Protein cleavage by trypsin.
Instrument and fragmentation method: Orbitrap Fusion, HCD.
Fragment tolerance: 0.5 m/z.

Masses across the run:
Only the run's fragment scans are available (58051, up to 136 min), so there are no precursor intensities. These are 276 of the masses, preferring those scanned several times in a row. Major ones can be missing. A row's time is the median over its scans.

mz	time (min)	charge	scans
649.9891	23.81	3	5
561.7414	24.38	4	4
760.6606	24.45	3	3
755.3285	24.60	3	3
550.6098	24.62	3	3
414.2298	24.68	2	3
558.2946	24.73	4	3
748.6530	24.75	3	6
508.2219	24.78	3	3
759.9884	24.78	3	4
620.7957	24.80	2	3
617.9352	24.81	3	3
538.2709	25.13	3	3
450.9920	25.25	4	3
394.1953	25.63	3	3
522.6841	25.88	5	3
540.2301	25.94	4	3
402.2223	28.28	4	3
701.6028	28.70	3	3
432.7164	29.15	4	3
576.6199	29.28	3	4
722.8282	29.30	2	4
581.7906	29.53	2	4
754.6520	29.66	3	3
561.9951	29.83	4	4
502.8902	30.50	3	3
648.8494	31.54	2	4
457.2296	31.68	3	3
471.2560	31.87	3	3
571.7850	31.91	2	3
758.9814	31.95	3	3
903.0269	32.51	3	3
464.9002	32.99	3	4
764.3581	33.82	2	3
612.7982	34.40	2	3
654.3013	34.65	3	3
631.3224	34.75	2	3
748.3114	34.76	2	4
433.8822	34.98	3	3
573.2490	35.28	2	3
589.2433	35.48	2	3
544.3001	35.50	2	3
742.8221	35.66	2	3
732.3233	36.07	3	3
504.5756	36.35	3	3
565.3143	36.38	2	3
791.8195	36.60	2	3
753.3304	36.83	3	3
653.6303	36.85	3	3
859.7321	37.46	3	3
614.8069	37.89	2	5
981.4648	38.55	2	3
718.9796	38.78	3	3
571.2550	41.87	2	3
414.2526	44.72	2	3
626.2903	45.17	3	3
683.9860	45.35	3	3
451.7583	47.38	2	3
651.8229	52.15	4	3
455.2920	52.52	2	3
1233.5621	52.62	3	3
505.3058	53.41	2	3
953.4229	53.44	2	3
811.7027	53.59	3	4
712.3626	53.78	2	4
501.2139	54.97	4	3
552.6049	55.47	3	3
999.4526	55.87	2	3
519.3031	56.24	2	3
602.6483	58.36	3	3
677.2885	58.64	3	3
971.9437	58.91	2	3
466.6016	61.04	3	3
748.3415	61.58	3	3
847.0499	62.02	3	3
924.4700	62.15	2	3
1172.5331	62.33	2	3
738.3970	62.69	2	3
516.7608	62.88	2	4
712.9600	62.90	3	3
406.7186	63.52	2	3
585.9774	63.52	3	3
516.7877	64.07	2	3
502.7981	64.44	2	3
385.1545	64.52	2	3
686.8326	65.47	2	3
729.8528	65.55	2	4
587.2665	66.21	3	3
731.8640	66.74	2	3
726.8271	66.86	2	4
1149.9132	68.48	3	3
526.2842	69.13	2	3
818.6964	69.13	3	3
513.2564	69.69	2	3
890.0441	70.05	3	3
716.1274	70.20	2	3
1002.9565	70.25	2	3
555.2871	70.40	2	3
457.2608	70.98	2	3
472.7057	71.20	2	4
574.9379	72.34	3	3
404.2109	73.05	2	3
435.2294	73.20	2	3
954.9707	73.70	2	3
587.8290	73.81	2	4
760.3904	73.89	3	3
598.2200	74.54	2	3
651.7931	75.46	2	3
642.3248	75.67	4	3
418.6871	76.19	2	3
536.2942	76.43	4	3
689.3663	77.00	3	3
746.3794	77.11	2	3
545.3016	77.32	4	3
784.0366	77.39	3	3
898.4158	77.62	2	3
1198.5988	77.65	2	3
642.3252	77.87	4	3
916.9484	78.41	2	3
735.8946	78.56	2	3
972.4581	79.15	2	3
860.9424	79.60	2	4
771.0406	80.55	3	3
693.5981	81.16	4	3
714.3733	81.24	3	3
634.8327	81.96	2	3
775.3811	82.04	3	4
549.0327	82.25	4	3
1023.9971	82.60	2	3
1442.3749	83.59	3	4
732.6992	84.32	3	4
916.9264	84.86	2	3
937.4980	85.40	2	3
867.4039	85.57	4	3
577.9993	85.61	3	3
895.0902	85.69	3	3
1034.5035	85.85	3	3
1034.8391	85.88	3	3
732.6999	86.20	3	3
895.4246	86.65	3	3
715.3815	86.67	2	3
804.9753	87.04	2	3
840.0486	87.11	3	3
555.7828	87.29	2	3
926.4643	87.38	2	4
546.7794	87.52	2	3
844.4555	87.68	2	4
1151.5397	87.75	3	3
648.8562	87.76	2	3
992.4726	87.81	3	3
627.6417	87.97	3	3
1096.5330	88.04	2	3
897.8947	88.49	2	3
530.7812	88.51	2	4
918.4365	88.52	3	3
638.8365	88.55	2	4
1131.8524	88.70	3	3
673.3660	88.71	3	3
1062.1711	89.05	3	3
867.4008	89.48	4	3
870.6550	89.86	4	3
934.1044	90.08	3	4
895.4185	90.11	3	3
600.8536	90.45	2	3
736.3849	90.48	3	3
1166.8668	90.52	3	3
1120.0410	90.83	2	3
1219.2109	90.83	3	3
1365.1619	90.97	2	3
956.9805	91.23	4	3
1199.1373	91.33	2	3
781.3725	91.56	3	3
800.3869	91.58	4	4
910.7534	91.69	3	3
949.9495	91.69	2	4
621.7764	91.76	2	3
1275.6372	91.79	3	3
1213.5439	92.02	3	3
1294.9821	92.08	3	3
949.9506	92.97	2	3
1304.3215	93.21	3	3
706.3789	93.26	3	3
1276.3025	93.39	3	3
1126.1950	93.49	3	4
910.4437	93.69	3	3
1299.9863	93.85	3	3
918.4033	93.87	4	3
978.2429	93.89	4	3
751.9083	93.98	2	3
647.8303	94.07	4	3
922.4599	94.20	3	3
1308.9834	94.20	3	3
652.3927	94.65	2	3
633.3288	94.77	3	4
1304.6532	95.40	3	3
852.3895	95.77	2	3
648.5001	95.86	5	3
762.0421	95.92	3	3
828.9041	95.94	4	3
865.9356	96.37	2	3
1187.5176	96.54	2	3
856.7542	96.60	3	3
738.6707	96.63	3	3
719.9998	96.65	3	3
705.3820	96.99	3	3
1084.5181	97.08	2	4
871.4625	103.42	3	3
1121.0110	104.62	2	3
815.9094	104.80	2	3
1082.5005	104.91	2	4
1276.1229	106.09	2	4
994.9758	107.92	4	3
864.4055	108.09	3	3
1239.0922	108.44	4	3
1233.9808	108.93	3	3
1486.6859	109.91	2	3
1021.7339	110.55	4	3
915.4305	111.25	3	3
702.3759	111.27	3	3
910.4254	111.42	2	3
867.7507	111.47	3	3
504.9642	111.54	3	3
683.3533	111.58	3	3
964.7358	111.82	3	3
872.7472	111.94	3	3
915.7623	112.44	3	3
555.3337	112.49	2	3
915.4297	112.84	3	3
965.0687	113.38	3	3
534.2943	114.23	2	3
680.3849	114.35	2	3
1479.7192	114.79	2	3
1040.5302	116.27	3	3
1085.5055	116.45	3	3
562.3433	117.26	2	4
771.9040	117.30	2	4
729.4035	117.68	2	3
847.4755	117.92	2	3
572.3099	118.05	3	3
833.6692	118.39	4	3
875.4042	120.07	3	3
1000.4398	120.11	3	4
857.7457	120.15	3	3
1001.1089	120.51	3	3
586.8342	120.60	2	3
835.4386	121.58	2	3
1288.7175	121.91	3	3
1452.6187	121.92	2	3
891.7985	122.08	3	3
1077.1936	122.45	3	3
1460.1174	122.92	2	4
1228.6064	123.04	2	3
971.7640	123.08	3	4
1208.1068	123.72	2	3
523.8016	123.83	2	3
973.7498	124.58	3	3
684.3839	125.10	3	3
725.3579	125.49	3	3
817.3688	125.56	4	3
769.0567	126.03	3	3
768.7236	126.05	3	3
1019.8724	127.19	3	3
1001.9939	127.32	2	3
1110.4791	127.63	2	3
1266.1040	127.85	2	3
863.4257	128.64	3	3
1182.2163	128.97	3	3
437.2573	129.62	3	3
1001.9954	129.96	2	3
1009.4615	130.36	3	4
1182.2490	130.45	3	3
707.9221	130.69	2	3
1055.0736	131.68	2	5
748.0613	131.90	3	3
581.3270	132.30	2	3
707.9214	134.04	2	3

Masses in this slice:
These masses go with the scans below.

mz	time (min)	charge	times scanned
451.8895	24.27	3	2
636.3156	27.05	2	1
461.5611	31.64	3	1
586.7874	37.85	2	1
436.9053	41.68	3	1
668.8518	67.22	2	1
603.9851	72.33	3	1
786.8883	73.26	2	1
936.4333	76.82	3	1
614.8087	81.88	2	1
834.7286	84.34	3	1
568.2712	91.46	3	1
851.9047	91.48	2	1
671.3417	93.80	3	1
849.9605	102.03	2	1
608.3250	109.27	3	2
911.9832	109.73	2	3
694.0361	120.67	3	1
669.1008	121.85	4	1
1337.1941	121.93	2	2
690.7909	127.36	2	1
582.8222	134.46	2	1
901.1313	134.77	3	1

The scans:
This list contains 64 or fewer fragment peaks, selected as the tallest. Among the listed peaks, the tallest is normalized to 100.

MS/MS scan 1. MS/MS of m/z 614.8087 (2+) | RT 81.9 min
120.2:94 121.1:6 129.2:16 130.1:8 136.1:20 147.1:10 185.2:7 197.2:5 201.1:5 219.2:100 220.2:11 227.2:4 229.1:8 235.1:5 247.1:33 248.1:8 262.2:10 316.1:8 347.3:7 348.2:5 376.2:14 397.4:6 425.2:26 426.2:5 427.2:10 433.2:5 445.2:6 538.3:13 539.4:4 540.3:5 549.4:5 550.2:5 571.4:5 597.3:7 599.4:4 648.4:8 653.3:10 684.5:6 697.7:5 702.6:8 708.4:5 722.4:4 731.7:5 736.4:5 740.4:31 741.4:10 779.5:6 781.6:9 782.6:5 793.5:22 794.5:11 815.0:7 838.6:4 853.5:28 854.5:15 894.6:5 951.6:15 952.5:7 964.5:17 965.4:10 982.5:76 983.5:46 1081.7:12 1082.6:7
Peptide call: FVELSDLYDK - 99%
Fragment matches:
* 129.2 = y1-H2O
* 136.1 = Imm-Y
* 147.1 = y1
* 219.2 = a2
* 229.1 = b2-H2O
* 247.1 = b2
* 262.2 = y2
* 376.2 = b3
* 425.2 = y3
* 426.2 = y3 iso1
* 427.2 = y7++
* 538.3 = y4
* 539.4 = y4 iso1
* 653.3 = y5
* 722.4 = y6-H2O
* 740.4 = y6
* 741.4 = y6 iso1
* 853.5 = y7
* 854.5 = y7 iso1
* 964.5 = y8-H2O
* 965.4 = y8-H2O iso1
* 982.5 = y8
* 983.5 = y8 iso1
* 1081.7 = y9
* 1082.6 = b9

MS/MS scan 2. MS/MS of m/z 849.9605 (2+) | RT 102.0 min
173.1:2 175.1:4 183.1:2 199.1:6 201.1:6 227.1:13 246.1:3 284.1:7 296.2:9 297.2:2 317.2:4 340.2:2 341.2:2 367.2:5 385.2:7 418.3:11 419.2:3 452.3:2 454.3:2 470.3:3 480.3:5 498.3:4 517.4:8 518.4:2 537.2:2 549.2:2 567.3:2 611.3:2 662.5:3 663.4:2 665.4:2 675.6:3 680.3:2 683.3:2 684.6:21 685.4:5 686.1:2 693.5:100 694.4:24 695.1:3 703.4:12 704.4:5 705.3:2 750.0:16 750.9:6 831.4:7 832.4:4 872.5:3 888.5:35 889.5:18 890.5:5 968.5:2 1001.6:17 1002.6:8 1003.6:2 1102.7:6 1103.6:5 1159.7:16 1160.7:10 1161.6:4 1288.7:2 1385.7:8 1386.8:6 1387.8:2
Peptide call: LSLPEGTLGQWVTAAR - 99%
Fragment matches:
* 173.1 = a2
* 175.1 = y1
* 183.1 = b2-H2O
* 201.1 = b2
* 246.1 = y2
* 296.2 = b3-H2O
* 317.2 = y3
* 418.3 = y4
* 419.2 = y4 iso1
* 517.4 = y5
* 518.4 = y5 iso1
* 684.6 = y13-H2O++
* 693.5 = y13++
* 703.4 = y6
* 704.4 = y6 iso1
* 750.0 = y14++
* 831.4 = y7
* 832.4 = y7 iso1
* 888.5 = y8
* 889.5 = y8 iso1
* 1001.6 = y9
* 1002.6 = y9 iso1
* 1102.7 = y10
* 1103.6 = y10 iso1
* 1159.7 = y11
* 1160.7 = y11 iso1
* 1288.7 = y12
* 1385.7 = y13
* 1386.8 = y13 iso1

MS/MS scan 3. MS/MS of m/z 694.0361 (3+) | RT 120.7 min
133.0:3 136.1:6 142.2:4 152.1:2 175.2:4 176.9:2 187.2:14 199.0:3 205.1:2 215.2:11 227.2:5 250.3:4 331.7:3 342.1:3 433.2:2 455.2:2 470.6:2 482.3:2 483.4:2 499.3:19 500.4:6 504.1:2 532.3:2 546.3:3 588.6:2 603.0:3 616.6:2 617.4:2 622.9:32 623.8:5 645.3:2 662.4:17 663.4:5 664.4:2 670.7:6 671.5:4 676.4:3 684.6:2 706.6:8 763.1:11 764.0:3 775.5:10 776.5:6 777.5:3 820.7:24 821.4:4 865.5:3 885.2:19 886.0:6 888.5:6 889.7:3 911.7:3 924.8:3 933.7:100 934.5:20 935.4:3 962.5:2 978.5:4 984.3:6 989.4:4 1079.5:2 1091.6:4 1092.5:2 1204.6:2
Peptide call: ITPEDLASETLLIYPVQR with a sodium ion in place of a proton (+21.982 Da) (unlocalised) - 90%
Fragment matches:
* 136.1 = Imm-Y
* 175.2 = y1
* 187.2 = a2
* 215.2 = b2
* 250.3 = y4++
* 331.7 = y5++
* 499.3 = y4
* 500.4 = y4 iso1
* 662.4 = y5
* 663.4 = y5 iso1
* 706.6 = y12++
* 763.1 = y13++
* 775.5 = y6
* 776.5 = y6 iso1
* 820.7 = y14++
* 885.2 = y15++
* 888.5 = y7
* 933.7 = y16++
* 978.5 = b9
* 984.3 = y17++
* 1079.5 = b10

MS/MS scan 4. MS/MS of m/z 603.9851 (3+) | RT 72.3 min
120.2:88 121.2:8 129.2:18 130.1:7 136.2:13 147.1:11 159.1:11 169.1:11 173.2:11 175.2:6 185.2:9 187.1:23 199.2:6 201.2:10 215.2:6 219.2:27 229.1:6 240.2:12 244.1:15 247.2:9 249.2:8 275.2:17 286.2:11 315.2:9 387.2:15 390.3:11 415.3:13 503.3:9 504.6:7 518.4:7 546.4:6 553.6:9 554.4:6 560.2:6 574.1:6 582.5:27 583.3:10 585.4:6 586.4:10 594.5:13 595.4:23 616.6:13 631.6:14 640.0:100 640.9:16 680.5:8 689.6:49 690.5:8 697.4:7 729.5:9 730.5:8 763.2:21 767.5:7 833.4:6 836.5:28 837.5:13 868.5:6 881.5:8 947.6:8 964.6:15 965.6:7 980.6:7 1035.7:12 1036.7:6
Peptide call: EGVFVN[+0.9840]GAAQGYLIDKK - 98%
Fragment matches:
* 120.2 = Imm-F
* 129.2 = y1-H2O
* 136.2 = Imm-Y
* 147.1 = y1
* 159.1 = a2
* 169.1 = b2-H2O
* 187.1 = b2
* 275.2 = y2
* 286.2 = b3
* 390.3 = y3
* 503.3 = y4
* 518.4 = y9++
* 582.5 = y11++
* 616.6 = y5
* 640.0 = y12++
* 680.5 = y13-H2O++
* 689.6 = y13++
* 763.2 = y14++
* 836.5 = y7
* 837.5 = y7 iso1
* 947.6 = y8-NH3
* 964.6 = y8
* 965.6 = y8 iso1
* 1035.7 = y9
* 1036.7 = y9 iso1

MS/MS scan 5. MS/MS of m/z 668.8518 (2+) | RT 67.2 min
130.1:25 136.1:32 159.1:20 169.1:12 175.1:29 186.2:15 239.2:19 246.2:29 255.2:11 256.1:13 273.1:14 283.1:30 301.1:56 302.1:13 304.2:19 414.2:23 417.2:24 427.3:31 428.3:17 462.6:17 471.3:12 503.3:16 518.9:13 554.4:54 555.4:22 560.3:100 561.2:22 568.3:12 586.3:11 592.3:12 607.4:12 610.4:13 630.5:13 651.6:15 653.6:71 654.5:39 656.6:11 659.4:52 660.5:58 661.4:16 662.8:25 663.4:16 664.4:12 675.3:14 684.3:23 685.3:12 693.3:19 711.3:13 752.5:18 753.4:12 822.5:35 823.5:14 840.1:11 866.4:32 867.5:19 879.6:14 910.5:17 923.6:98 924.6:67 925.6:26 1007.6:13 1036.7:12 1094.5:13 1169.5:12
Peptide call: [+27.9949]-TGNLGNVVHIER - 80%; else T[+27.9949]GNLGNVVHIER - 5%
The fragments leave the site open.
Fragment matches (first sequence):
* 130.1 = b1
* 159.1 = a2
* 169.1 = b2-H2O
* 175.1 = y1
* 273.1 = a3
* 283.1 = b3-H2O
* 301.1 = b3
* 304.2 = y2
* 414.2 = b4
* 417.2 = y3
* 471.3 = b5
* 518.9 = y9++
* 554.4 = y4
* 555.4 = y4 iso1
* 568.3 = b6-NH3
* 653.6 = y5
* 654.5 = y5 iso1
* 659.4 = p-H2O++
* 684.3 = b7
* 685.3 = b7 iso1
* 752.5 = y6
* 866.4 = y7
* 867.5 = y7 iso1
* 923.6 = y8
* 924.6 = y8 iso1
* 1036.7 = y9

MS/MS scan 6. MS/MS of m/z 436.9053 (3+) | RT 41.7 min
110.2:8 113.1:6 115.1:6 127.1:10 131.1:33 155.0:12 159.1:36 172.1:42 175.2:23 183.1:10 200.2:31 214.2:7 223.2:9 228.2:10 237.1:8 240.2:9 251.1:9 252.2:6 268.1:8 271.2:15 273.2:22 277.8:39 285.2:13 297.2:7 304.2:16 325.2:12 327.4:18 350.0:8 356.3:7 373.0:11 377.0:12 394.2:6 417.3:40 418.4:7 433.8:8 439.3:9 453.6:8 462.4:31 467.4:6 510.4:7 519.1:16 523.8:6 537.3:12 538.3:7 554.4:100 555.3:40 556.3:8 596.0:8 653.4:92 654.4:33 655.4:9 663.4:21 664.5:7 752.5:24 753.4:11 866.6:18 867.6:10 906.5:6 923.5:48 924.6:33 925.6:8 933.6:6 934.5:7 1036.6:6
Peptide call: TGNLGNVVHIER - 99%
Fragment matches:
* 110.2 = Imm-H
* 131.1 = a2
* 159.1 = b2
* 175.2 = y1
* 273.2 = b3
* 277.8 = y4++
* 304.2 = y2
* 327.4 = y5++
* 377.0 = y6++
* 417.3 = y3
* 418.4 = y3 iso1
* 433.8 = y7++
* 462.4 = y8++
* 519.1 = y9++
* 537.3 = y4-NH3
* 554.4 = y4
* 555.3 = y4 iso1
* 653.4 = y5
* 654.4 = y5 iso1
* 752.5 = y6
* 753.4 = y6 iso1
* 866.6 = y7
* 867.6 = y7 iso1
* 906.5 = y8-NH3
* 923.5 = y8
* 924.6 = y8 iso1
* 1036.6 = y9

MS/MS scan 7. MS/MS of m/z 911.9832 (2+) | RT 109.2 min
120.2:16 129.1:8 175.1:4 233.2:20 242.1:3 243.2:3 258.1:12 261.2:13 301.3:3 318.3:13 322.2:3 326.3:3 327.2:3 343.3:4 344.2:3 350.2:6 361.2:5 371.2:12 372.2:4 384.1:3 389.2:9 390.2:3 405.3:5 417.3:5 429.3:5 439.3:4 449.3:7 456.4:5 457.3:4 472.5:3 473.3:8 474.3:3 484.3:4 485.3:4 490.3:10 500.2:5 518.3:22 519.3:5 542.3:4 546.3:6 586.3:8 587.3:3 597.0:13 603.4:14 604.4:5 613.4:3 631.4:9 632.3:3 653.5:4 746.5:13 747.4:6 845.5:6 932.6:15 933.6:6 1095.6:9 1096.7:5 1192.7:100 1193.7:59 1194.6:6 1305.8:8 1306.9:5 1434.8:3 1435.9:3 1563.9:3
Peptide call: FLGAELPYSVTVEIER - 99%
Fragment matches:
* 175.1 = y1
* 233.2 = a2
* 243.2 = b2-H2O
* 261.2 = b2
* 318.3 = b3
* 361.2 = a4
* 371.2 = b4-H2O
* 389.2 = b4
* 390.2 = b4 iso1
* 417.3 = y3
* 490.3 = a5
* 500.2 = b5-H2O
* 518.3 = b5
* 519.3 = b5 iso1
* 546.3 = y4
* 597.0 = y10++
* 603.4 = a6
* 613.4 = b6-H2O
* 631.4 = b6
* 632.3 = b6 iso1
* 653.5 = y11++
* 746.5 = y6
* 747.4 = y6 iso1
* 845.5 = y7
* 932.6 = y8
* 933.6 = y8 iso1
* 1095.6 = y9
* 1096.7 = y9 iso1
* 1192.7 = y10
* 1193.7 = y10 iso1
* 1305.8 = y11
* 1306.9 = y11 iso1
* 1434.8 = y12
* 1435.9 = y12 iso1

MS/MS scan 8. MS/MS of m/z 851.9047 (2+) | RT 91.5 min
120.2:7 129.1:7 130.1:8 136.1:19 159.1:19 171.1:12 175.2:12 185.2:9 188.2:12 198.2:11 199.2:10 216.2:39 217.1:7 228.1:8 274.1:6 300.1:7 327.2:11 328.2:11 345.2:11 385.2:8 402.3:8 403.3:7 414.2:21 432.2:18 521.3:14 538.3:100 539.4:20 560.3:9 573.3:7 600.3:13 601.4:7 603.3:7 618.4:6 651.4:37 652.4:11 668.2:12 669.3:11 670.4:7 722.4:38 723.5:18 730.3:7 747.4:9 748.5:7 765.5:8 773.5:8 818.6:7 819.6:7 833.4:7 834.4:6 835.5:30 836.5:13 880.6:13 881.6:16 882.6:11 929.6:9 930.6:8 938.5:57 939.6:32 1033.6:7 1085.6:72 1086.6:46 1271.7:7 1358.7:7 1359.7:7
Peptide call: NTESWFCLALPHER - 90%
Fragment matches:
* 120.2 = Imm-F
* 159.1 = Imm-W
* 175.2 = y1
* 188.2 = a2
* 198.2 = b2-H2O
* 216.2 = b2
* 327.2 = b3-H2O
* 345.2 = b3
* 414.2 = b4-H2O
* 432.2 = b4
* 521.3 = y4-NH3
* 538.3 = y4
* 539.4 = y4 iso1
* 600.3 = b5-H2O
* 618.4 = b5
* 651.4 = y5
* 652.4 = y5 iso1
* 722.4 = y6
* 723.5 = y6 iso1
* 747.4 = b6-H2O
* 765.5 = b6
* 818.6 = y7-NH3
* 835.5 = y7
* 836.5 = y7 iso1
* 938.5 = y8
* 939.6 = y8 iso1
* 1085.6 = y9
* 1086.6 = y9 iso1
* 1271.7 = y10
* 1358.7 = y11
* 1359.7 = y11 iso1

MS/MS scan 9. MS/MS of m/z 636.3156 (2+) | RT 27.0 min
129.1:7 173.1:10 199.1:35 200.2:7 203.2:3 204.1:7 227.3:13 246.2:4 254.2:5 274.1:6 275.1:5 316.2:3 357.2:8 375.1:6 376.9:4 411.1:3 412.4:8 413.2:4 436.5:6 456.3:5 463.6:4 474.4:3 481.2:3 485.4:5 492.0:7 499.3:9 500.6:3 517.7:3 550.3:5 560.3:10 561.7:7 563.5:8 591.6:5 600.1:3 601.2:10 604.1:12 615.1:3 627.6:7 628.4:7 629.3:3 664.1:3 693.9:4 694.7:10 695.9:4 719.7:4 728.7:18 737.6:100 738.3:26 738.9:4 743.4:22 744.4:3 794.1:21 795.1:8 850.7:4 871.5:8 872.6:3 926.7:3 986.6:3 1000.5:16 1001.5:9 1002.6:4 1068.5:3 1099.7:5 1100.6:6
Peptide call: ATVEKDESHAGK - 99%
Fragment matches:
* 129.1 = y1-H2O
* 173.1 = b2
* 204.1 = y2
* 254.2 = b3-H2O
* 412.4 = y4
* 481.2 = y5-H2O
* 499.3 = y5
* 550.3 = y10++
* 601.2 = y11++
* 628.4 = y6
* 629.3 = y6 iso1
* 743.4 = y7
* 744.4 = y7 iso1
* 871.5 = y8
* 872.6 = y8 iso1
* 1000.5 = y9
* 1001.5 = y9 iso1
* 1068.5 = b10
* 1099.7 = y10

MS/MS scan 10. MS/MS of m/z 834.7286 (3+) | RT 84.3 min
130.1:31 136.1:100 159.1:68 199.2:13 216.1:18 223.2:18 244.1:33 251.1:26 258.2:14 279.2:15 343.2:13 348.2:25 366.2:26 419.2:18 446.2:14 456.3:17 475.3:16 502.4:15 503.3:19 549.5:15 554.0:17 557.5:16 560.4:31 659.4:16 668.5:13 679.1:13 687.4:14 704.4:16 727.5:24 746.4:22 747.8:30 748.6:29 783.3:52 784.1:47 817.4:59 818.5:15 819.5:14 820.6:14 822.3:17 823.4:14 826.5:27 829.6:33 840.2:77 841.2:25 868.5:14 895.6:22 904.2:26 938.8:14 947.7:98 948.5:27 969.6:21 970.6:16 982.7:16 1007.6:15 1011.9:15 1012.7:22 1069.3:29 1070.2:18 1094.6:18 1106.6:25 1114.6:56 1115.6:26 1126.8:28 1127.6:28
Peptide call: YSDNESQLASVMAHEISHVTQR - 99%
Fragment matches:
* 136.1 = Imm-Y
* 223.2 = a2
* 251.1 = b2
* 348.2 = b3-H2O
* 366.2 = b3
* 503.3 = y4
* 554.0 = y9++
* 560.4 = y15+++
* 679.1 = b6-NH3
* 704.4 = y12++
* 727.5 = y6
* 747.8 = y13++
* 783.3 = y14++
* 840.2 = y15++
* 904.2 = y16++
* 947.7 = y17++
* 969.6 = y8
* 970.6 = y8 iso1
* 1069.3 = y19++
* 1106.6 = y9
* 1126.8 = y20++

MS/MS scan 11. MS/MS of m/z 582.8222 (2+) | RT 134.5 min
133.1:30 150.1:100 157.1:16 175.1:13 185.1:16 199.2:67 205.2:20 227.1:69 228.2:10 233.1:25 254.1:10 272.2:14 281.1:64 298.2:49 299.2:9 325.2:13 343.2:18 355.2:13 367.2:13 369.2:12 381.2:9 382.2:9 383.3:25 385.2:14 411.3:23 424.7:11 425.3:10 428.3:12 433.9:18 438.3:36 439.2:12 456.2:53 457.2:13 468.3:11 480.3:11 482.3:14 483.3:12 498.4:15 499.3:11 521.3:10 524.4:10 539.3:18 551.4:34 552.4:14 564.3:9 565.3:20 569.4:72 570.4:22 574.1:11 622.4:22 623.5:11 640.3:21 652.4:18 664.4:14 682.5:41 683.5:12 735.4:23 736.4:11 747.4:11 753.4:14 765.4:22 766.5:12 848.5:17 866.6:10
Peptide call: ILALSALTTMM - 99%
Fragment matches:
* 150.1 = y1
* 199.2 = a2
* 227.1 = b2
* 281.1 = y2
* 298.2 = b3
* 382.2 = y3
* 383.3 = a4
* 411.3 = b4
* 480.3 = b5-H2O
* 498.4 = b5
* 551.4 = b6-H2O
* 552.4 = b6-H2O iso1
* 569.4 = b6
* 570.4 = b6 iso1
* 664.4 = b7-H2O
* 682.5 = b7
* 683.5 = b7 iso1
* 866.6 = b9-H2O

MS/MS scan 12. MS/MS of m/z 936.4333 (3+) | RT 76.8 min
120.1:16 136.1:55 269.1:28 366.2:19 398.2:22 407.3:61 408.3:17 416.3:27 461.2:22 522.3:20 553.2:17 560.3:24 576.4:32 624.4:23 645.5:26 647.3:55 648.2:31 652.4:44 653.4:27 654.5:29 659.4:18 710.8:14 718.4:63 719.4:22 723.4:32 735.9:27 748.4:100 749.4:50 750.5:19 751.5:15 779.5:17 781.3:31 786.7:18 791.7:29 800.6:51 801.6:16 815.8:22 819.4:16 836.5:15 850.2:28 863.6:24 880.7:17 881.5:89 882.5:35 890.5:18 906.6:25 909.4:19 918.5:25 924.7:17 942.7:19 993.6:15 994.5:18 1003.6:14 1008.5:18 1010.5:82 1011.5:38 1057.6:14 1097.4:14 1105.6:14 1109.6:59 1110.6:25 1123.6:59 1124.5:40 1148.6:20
Peptide call: VCYETGKPAQTEYEVVEYAADNTAR - 90%
Fragment matches:
* 136.1 = Imm-Y
* 366.2 = b3
* 461.2 = y4
* 576.4 = y5
* 645.5 = b12-H2O++
* 647.3 = y6
* 648.2 = y6 iso1
* 654.5 = b12++
* 718.4 = y7
* 719.4 = y7 iso1
* 735.9 = b13++
* 781.3 = b7
* 800.6 = b14++
* 815.8 = y14++
* 850.2 = b15++
* 881.5 = y8
* 882.5 = y8 iso1
* 890.5 = b16-H2O++
* 1010.5 = y9
* 1011.5 = y9 iso1
* 1109.6 = y10
* 1110.6 = y10 iso1

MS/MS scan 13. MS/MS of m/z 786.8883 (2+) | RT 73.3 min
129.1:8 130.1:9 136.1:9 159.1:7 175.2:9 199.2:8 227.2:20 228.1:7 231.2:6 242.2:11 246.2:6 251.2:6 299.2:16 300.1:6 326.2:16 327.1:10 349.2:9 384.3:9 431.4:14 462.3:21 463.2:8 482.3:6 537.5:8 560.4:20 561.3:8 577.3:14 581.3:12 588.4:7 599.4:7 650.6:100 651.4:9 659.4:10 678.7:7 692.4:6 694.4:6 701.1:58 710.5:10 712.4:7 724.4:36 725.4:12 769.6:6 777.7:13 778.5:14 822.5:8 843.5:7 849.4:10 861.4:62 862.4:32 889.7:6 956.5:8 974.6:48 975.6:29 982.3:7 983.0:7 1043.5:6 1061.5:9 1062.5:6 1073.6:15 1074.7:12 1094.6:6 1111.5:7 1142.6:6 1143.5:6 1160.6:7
Peptide call: GDTPEVLHFDISSR - 99%
Fragment matches:
* 175.2 = y1
* 246.2 = a3
* 349.2 = y3
* 431.4 = y7++
* 462.3 = y4
* 463.2 = y4 iso1
* 482.3 = b5-H2O
* 537.5 = y9++
* 560.4 = y5-NH3
* 561.3 = y5-NH3 iso1
* 577.3 = y5
* 581.3 = b6-H2O
* 599.4 = b6
* 650.6 = y11++
* 694.4 = b7-H2O
* 701.1 = y12++
* 712.4 = b7
* 724.4 = y6
* 725.4 = y6 iso1
* 777.7 = p-H2O++
* 843.5 = y7-H2O
* 849.4 = b8
* 861.4 = y7
* 862.4 = y7 iso1
* 956.5 = y8-H2O
* 974.6 = y8
* 975.6 = y8 iso1
* 1073.6 = y9
* 1074.7 = y9 iso1
* 1111.5 = b10

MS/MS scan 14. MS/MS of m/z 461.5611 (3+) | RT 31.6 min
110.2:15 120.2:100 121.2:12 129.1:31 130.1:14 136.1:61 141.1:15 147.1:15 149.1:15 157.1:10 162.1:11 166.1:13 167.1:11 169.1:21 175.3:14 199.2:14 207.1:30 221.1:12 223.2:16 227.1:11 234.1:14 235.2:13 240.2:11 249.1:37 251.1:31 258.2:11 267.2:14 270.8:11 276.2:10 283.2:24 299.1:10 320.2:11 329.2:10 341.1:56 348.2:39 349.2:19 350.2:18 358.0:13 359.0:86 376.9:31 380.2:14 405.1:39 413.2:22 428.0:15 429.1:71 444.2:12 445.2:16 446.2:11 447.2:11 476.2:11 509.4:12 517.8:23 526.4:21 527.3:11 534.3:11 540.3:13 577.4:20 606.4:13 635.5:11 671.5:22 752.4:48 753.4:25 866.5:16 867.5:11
Peptide call: FSNPANPEIHEK - 99%
Fragment matches:
* 110.2 = Imm-H
* 120.2 = Imm-F
* 129.1 = y1-H2O
* 147.1 = y1
* 207.1 = a2 or y3++
* 258.2 = y2-H2O
* 276.2 = y2
* 376.9 = y6++
* 413.2 = y3
* 429.1 = b8++
* 517.8 = y9++
* 526.4 = y4
* 752.4 = y6
* 753.4 = y6 iso1
* 866.5 = y7
* 867.5 = y7 iso1

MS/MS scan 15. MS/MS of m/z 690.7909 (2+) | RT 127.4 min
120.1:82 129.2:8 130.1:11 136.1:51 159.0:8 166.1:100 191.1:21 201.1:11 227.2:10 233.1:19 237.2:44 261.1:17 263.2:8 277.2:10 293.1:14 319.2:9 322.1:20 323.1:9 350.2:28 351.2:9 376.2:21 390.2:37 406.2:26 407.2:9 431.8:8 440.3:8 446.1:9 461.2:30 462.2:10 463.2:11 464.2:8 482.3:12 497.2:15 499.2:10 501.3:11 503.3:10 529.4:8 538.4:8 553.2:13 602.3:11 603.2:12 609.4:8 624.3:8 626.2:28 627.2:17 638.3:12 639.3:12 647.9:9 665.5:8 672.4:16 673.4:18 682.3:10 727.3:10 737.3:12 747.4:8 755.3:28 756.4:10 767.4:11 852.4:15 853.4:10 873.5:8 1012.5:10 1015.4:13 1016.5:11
Peptide call: YWFEEPYEAF - 99%
Fragment matches:
* 120.1 = Imm-F
* 159.0 = Imm-W
* 166.1 = y1
* 237.2 = y2
* 322.1 = a2
* 350.2 = b2
* 351.2 = b2 iso1
* 497.2 = b3
* 529.4 = y4
* 626.2 = b4 or y5
* 727.3 = a5
* 737.3 = b5-H2O or y6-H2O
* 755.3 = y6 or b5
* 852.4 = b6
* 853.4 = b6 iso1
* 1015.4 = b7

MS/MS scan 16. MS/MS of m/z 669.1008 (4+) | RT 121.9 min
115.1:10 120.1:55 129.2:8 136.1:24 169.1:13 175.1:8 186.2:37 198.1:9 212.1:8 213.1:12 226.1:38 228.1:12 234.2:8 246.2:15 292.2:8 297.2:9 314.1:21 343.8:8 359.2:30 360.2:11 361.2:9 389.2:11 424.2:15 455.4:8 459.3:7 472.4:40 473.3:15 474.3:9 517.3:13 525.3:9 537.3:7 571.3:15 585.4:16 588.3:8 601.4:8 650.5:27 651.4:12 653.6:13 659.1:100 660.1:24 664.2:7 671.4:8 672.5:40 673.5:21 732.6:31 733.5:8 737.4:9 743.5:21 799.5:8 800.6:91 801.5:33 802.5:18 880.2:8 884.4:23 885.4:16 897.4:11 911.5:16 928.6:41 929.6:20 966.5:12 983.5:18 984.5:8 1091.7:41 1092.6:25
Peptide call: GQQPNPDFVLNFPQYQGASILLAR - 99%
Fragment matches:
* 120.1 = Imm-F
* 136.1 = Imm-Y
* 169.1 = b2-NH3
* 175.1 = y1
* 186.2 = b2
* 228.1 = y2-H2O
* 246.2 = y2
* 314.1 = b3
* 359.2 = y3
* 455.4 = y4-NH3
* 472.4 = y4
* 473.3 = y4 iso1
* 525.3 = b5
* 585.4 = y5
* 659.1 = y12++
* 672.5 = y6
* 673.5 = y6 iso1
* 732.6 = y13++
* 737.4 = b7
* 743.5 = y7
* 800.6 = y8
* 801.5 = y8 iso1
* 884.4 = b8
* 885.4 = b8 iso1
* 911.5 = y9-NH3
* 928.6 = y9
* 929.6 = y9 iso1
* 983.5 = b9
* 984.5 = b9 iso1
* 1091.7 = y10
* 1092.6 = y10 iso1

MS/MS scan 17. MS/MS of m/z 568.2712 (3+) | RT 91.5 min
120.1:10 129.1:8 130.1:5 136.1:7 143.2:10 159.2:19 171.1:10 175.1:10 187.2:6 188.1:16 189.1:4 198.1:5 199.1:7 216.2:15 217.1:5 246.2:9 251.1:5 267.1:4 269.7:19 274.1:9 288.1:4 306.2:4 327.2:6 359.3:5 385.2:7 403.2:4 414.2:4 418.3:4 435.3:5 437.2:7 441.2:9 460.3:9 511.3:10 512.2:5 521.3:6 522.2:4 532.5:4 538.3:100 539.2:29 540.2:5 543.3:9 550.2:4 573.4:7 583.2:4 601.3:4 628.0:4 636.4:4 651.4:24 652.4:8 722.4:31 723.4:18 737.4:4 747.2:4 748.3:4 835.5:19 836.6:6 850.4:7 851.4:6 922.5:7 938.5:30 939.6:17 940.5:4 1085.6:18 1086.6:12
Same neutral mass as scan 8, in a different charge state and at about the same time. Shared peaks include scan 8's b2, y1, y4, y5, y6, y7, y8 and y9.
Peptide call: NTESWFCLALPHER - 90%
Fragment matches:
* 120.1 = Imm-F
* 159.2 = Imm-W
* 175.1 = y1
* 188.1 = a2
* 198.1 = b2-H2O
* 199.1 = b2-NH3
* 216.2 = b2
* 269.7 = y4++
* 327.2 = b3-H2O
* 414.2 = b4-H2O
* 418.3 = y7++
* 441.2 = y3
* 521.3 = y4-NH3
* 538.3 = y4
* 539.2 = y4 iso1
* 543.3 = y9++
* 601.3 = b5-NH3
* 636.4 = y10++
* 651.4 = y5
* 652.4 = y5 iso1
* 722.4 = y6
* 723.4 = y6 iso1
* 835.5 = y7
* 836.6 = y7 iso1
* 850.4 = b7-H2O
* 938.5 = y8
* 939.6 = y8 iso1
* 1085.6 = y9
* 1086.6 = y9 iso1

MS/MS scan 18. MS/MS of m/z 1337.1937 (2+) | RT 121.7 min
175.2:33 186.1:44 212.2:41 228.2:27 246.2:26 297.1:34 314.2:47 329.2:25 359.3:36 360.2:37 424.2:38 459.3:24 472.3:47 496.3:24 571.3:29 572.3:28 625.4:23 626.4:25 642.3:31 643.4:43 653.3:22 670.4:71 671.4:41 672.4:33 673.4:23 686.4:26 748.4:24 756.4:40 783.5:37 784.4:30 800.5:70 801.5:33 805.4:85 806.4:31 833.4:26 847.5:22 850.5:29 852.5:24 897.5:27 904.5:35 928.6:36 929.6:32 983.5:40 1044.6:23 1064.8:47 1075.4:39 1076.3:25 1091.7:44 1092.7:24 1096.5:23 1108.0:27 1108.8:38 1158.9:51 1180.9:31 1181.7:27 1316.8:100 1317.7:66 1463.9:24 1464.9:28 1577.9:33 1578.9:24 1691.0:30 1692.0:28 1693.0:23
Same neutral mass as scan 16, at another charge and at about the same time. Recurring here: scan 16's b9, y1, y2, y3, y4, y8, y9 and y10.
Peptide call: GQQPNPDFVLNFPQYQGASILLAR - 99%
Fragment matches:
* 175.2 = y1
* 186.1 = b2
* 228.2 = y2-H2O
* 246.2 = y2
* 297.1 = b3-NH3
* 314.2 = b3
* 359.3 = y3
* 472.3 = y4
* 800.5 = y8
* 801.5 = y8 iso1
* 928.6 = y9
* 983.5 = b9
* 1075.4 = y19++
* 1091.7 = y10
* 1092.7 = y10 iso1
* 1096.5 = b10
* 1180.9 = y21++
* 1316.8 = y12
* 1317.7 = y12 iso1
* 1463.9 = y13
* 1577.9 = y14
* 1578.9 = y14 iso1
* 1691.0 = y15
* 1692.0 = y15 iso1

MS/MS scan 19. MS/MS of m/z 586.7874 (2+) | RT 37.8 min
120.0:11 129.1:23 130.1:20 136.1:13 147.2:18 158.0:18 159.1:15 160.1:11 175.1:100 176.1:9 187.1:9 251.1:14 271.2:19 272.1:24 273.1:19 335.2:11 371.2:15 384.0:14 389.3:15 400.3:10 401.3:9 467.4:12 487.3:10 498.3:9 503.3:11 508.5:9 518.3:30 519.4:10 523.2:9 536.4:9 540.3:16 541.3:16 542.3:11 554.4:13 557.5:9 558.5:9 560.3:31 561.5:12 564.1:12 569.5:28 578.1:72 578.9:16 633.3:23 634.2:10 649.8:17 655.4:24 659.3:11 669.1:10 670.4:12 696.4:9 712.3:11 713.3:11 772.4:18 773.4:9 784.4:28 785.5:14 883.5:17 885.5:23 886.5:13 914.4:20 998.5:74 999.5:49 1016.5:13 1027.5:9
Peptide call: [+27.9949]-NQLRDEVDR - 85%
Fragment matches:
* 175.1 = y1
* 271.2 = b2
* 272.1 = y2-H2O
* 389.3 = y3
* 518.3 = y4
* 519.4 = y4 iso1
* 540.3 = b4
* 578.1 = p-H2O++
* 633.3 = y5
* 634.2 = y5 iso1
* 655.4 = b5
* 772.4 = y6-NH3
* 773.4 = y6-NH3 iso1
* 784.4 = b6
* 785.5 = b6 iso1
* 883.5 = b7
* 885.5 = y7-NH3
* 886.5 = y7-NH3 iso1
* 998.5 = b8
* 999.5 = b8 iso1

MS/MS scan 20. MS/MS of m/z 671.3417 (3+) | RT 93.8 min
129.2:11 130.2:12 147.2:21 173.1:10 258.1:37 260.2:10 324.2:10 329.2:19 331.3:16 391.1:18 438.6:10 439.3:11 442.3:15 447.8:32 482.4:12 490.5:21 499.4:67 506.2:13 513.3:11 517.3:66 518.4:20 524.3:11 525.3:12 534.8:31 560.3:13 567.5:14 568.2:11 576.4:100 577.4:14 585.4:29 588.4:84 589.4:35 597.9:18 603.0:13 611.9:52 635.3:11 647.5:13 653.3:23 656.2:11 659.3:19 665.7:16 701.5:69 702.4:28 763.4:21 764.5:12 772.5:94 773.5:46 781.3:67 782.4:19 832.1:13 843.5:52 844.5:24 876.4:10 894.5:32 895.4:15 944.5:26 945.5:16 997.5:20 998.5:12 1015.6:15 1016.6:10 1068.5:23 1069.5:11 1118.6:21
Peptide call: EGHSLEQLCATAALAGEAIK - 90%
Fragment matches:
* 130.2 = y1-NH3
* 147.2 = y1
* 260.2 = y2
* 324.2 = b3
* 331.3 = y3
* 391.1 = b7++
* 442.3 = y4-H2O
* 447.8 = b8++
* 506.2 = b5-H2O
* 517.3 = y5
* 518.4 = y5 iso1
* 524.3 = b5
* 534.8 = b10++
* 560.3 = y12++
* 576.4 = b11-H2O++
* 585.4 = b11++
* 588.4 = y6
* 589.4 = y6 iso1
* 611.9 = b12-H2O++
* 635.3 = b6-H2O
* 647.5 = b13-H2O++
* 653.3 = b6
* 656.2 = b13++
* 665.7 = p-H2O+++
* 701.5 = y7
* 702.4 = y7 iso1
* 763.4 = b7-H2O
* 764.5 = b7-H2O iso1
* 772.5 = y8
* 773.5 = y8 iso1
* 781.3 = b7
* 782.4 = b7 iso1
* 843.5 = y9
* 844.5 = y9 iso1
* 894.5 = b8
* 895.4 = b8 iso1
* 944.5 = y10
* 945.5 = y10 iso1
* 997.5 = b9
* 998.5 = b9 iso1
* 1015.6 = y11
* 1016.6 = y11 iso1
* 1068.5 = b10
* 1069.5 = b10 iso1
* 1118.6 = y12

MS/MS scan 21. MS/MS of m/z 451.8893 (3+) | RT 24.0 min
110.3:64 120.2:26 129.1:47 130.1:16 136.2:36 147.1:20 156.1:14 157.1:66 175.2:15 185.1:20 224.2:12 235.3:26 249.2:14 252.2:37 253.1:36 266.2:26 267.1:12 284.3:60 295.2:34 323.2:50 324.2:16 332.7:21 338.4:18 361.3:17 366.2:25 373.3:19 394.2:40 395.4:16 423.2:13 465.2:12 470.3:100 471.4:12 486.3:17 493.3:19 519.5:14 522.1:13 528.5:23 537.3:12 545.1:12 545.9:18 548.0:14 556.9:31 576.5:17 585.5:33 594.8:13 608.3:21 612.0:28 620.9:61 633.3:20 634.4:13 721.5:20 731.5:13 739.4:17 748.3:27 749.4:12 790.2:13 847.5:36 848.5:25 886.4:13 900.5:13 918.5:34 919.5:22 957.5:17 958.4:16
Peptide call: LAGGHAVDFSDHK - 99%
Fragment matches:
* 110.3 = Imm-H
* 120.2 = Imm-F
* 129.1 = y1-H2O
* 147.1 = y1
* 157.1 = a2
* 185.1 = b2
* 224.2 = b3-H2O
* 266.2 = y2-H2O
* 284.3 = y2
* 361.3 = b8++
* 486.3 = y4
* 528.5 = y9++
* 556.9 = y10++
* 585.5 = y11++
* 620.9 = y12++
* 633.3 = y5
* 721.5 = b8
* 748.3 = y6
* 749.4 = y6 iso1
* 847.5 = y7
* 848.5 = y7 iso1
* 918.5 = y8
* 919.5 = y8 iso1

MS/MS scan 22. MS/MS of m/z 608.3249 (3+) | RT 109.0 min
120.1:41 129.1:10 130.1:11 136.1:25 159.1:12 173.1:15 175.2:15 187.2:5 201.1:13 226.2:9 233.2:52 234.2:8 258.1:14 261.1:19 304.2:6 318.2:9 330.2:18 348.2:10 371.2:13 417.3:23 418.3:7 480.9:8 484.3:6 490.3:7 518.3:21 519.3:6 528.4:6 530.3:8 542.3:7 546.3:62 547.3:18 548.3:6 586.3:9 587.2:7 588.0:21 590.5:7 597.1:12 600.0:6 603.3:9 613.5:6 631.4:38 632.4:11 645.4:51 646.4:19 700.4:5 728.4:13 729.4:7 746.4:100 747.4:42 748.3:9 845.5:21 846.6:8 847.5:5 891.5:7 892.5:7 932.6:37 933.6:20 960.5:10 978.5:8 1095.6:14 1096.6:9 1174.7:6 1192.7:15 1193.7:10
Same neutral mass as scan 7, in a different charge state and at about the same time. The peaks in common include that scan's y3, y4, y6, y7, y8, y9, y10 and y10++.
Peptide call: FLGAELPYSVTVEIER - 99%
Fragment matches:
* 120.1 = Imm-F
* 136.1 = Imm-Y
* 175.2 = y1
* 233.2 = a2
* 261.1 = b2
* 304.2 = y2
* 318.2 = b3
* 371.2 = b4-H2O
* 417.3 = y3
* 418.3 = y3 iso1
* 480.9 = b9-H2O++
* 518.3 = b5
* 519.3 = b5 iso1
* 528.4 = y4-H2O
* 530.3 = b10-H2O++
* 546.3 = y4
* 547.3 = y4 iso1
* 588.0 = y10-H2O++
* 597.1 = y10++
* 603.3 = a6
* 613.5 = b6-H2O
* 631.4 = b6
* 632.4 = b6 iso1
* 645.4 = y5
* 646.4 = y5 iso1
* 700.4 = a7
* 728.4 = b7
* 746.4 = y6
* 747.4 = y6 iso1
* 845.5 = y7
* 846.6 = y7 iso1
* 891.5 = b8
* 932.6 = y8
* 933.6 = y8 iso1
* 960.5 = b9-H2O
* 978.5 = b9
* 1095.6 = y9
* 1096.6 = y9 iso1
* 1174.7 = y10-H2O
* 1192.7 = y10
* 1193.7 = y10 iso1

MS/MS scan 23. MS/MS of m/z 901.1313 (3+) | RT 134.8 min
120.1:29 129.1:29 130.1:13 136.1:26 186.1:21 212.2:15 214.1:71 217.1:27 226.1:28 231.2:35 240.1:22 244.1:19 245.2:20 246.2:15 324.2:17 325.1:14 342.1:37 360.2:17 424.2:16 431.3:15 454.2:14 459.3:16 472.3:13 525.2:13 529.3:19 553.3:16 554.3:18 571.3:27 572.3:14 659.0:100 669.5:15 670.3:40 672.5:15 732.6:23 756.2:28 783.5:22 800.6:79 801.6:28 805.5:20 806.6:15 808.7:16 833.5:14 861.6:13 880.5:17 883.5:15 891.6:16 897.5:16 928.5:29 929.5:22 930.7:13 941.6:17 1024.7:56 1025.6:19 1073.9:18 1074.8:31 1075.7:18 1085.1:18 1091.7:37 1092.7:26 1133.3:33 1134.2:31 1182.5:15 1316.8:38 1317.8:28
Peptide call: [+27.9949]-GQQPNPDFVLNFPQYQGASILLAR - 35%
Fragment matches:
* 120.1 = Imm-F
* 136.1 = Imm-Y
* 186.1 = a2
* 214.1 = b2
* 246.2 = y2
* 324.2 = b3-H2O
* 342.1 = b3
* 472.3 = y4
* 525.2 = a5
* 553.3 = b5
* 659.0 = y12++
* 672.5 = y6
* 732.6 = y13++
* 783.5 = y8-NH3
* 800.6 = y8
* 801.6 = y8 iso1
* 928.5 = y9
* 1091.7 = y10
* 1092.7 = y10 iso1
* 1316.8 = y12
* 1317.8 = y12 iso1

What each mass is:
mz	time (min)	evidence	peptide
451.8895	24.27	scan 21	LAGGHAVDFSDHK
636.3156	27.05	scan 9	ATVEKDESHAGK
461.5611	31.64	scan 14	FSNPANPEIHEK
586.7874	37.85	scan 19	[+27.9949]-NQLRDEVDR
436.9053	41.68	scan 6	TGNLGNVVHIER
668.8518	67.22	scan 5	[+27.9949]-TGNLGNVVHIER (site uncertain)
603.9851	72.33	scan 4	EGVFVN[+0.9840]GAAQGYLIDKK
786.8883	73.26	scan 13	GDTPEVLHFDISSR
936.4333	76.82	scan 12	VCYETGKPAQTEYEVVEYAADNTAR
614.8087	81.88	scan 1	FVELSDLYDK
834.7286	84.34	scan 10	YSDNESQLASVMAHEISHVTQR
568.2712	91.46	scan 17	NTESWFCLALPHER
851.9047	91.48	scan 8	NTESWFCLALPHER
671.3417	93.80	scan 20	EGHSLEQLCATAALAGEAIK
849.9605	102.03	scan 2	LSLPEGTLGQWVTAAR
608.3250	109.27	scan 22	FLGAELPYSVTVEIER
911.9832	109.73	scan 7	FLGAELPYSVTVEIER
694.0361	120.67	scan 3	ITPEDLASETLLIYPVQR, carrying a sodium ion in place of a proton (+21.982 Da) at an undetermined site
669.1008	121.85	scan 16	GQQPNPDFVLNFPQYQGASILLAR
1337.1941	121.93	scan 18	GQQPNPDFVLNFPQYQGASILLAR
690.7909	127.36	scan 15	YWFEEPYEAF
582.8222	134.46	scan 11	ILALSALTTMM
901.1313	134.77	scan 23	[+27.9949]-GQQPNPDFVLNFPQYQGASILLAR (only a guess)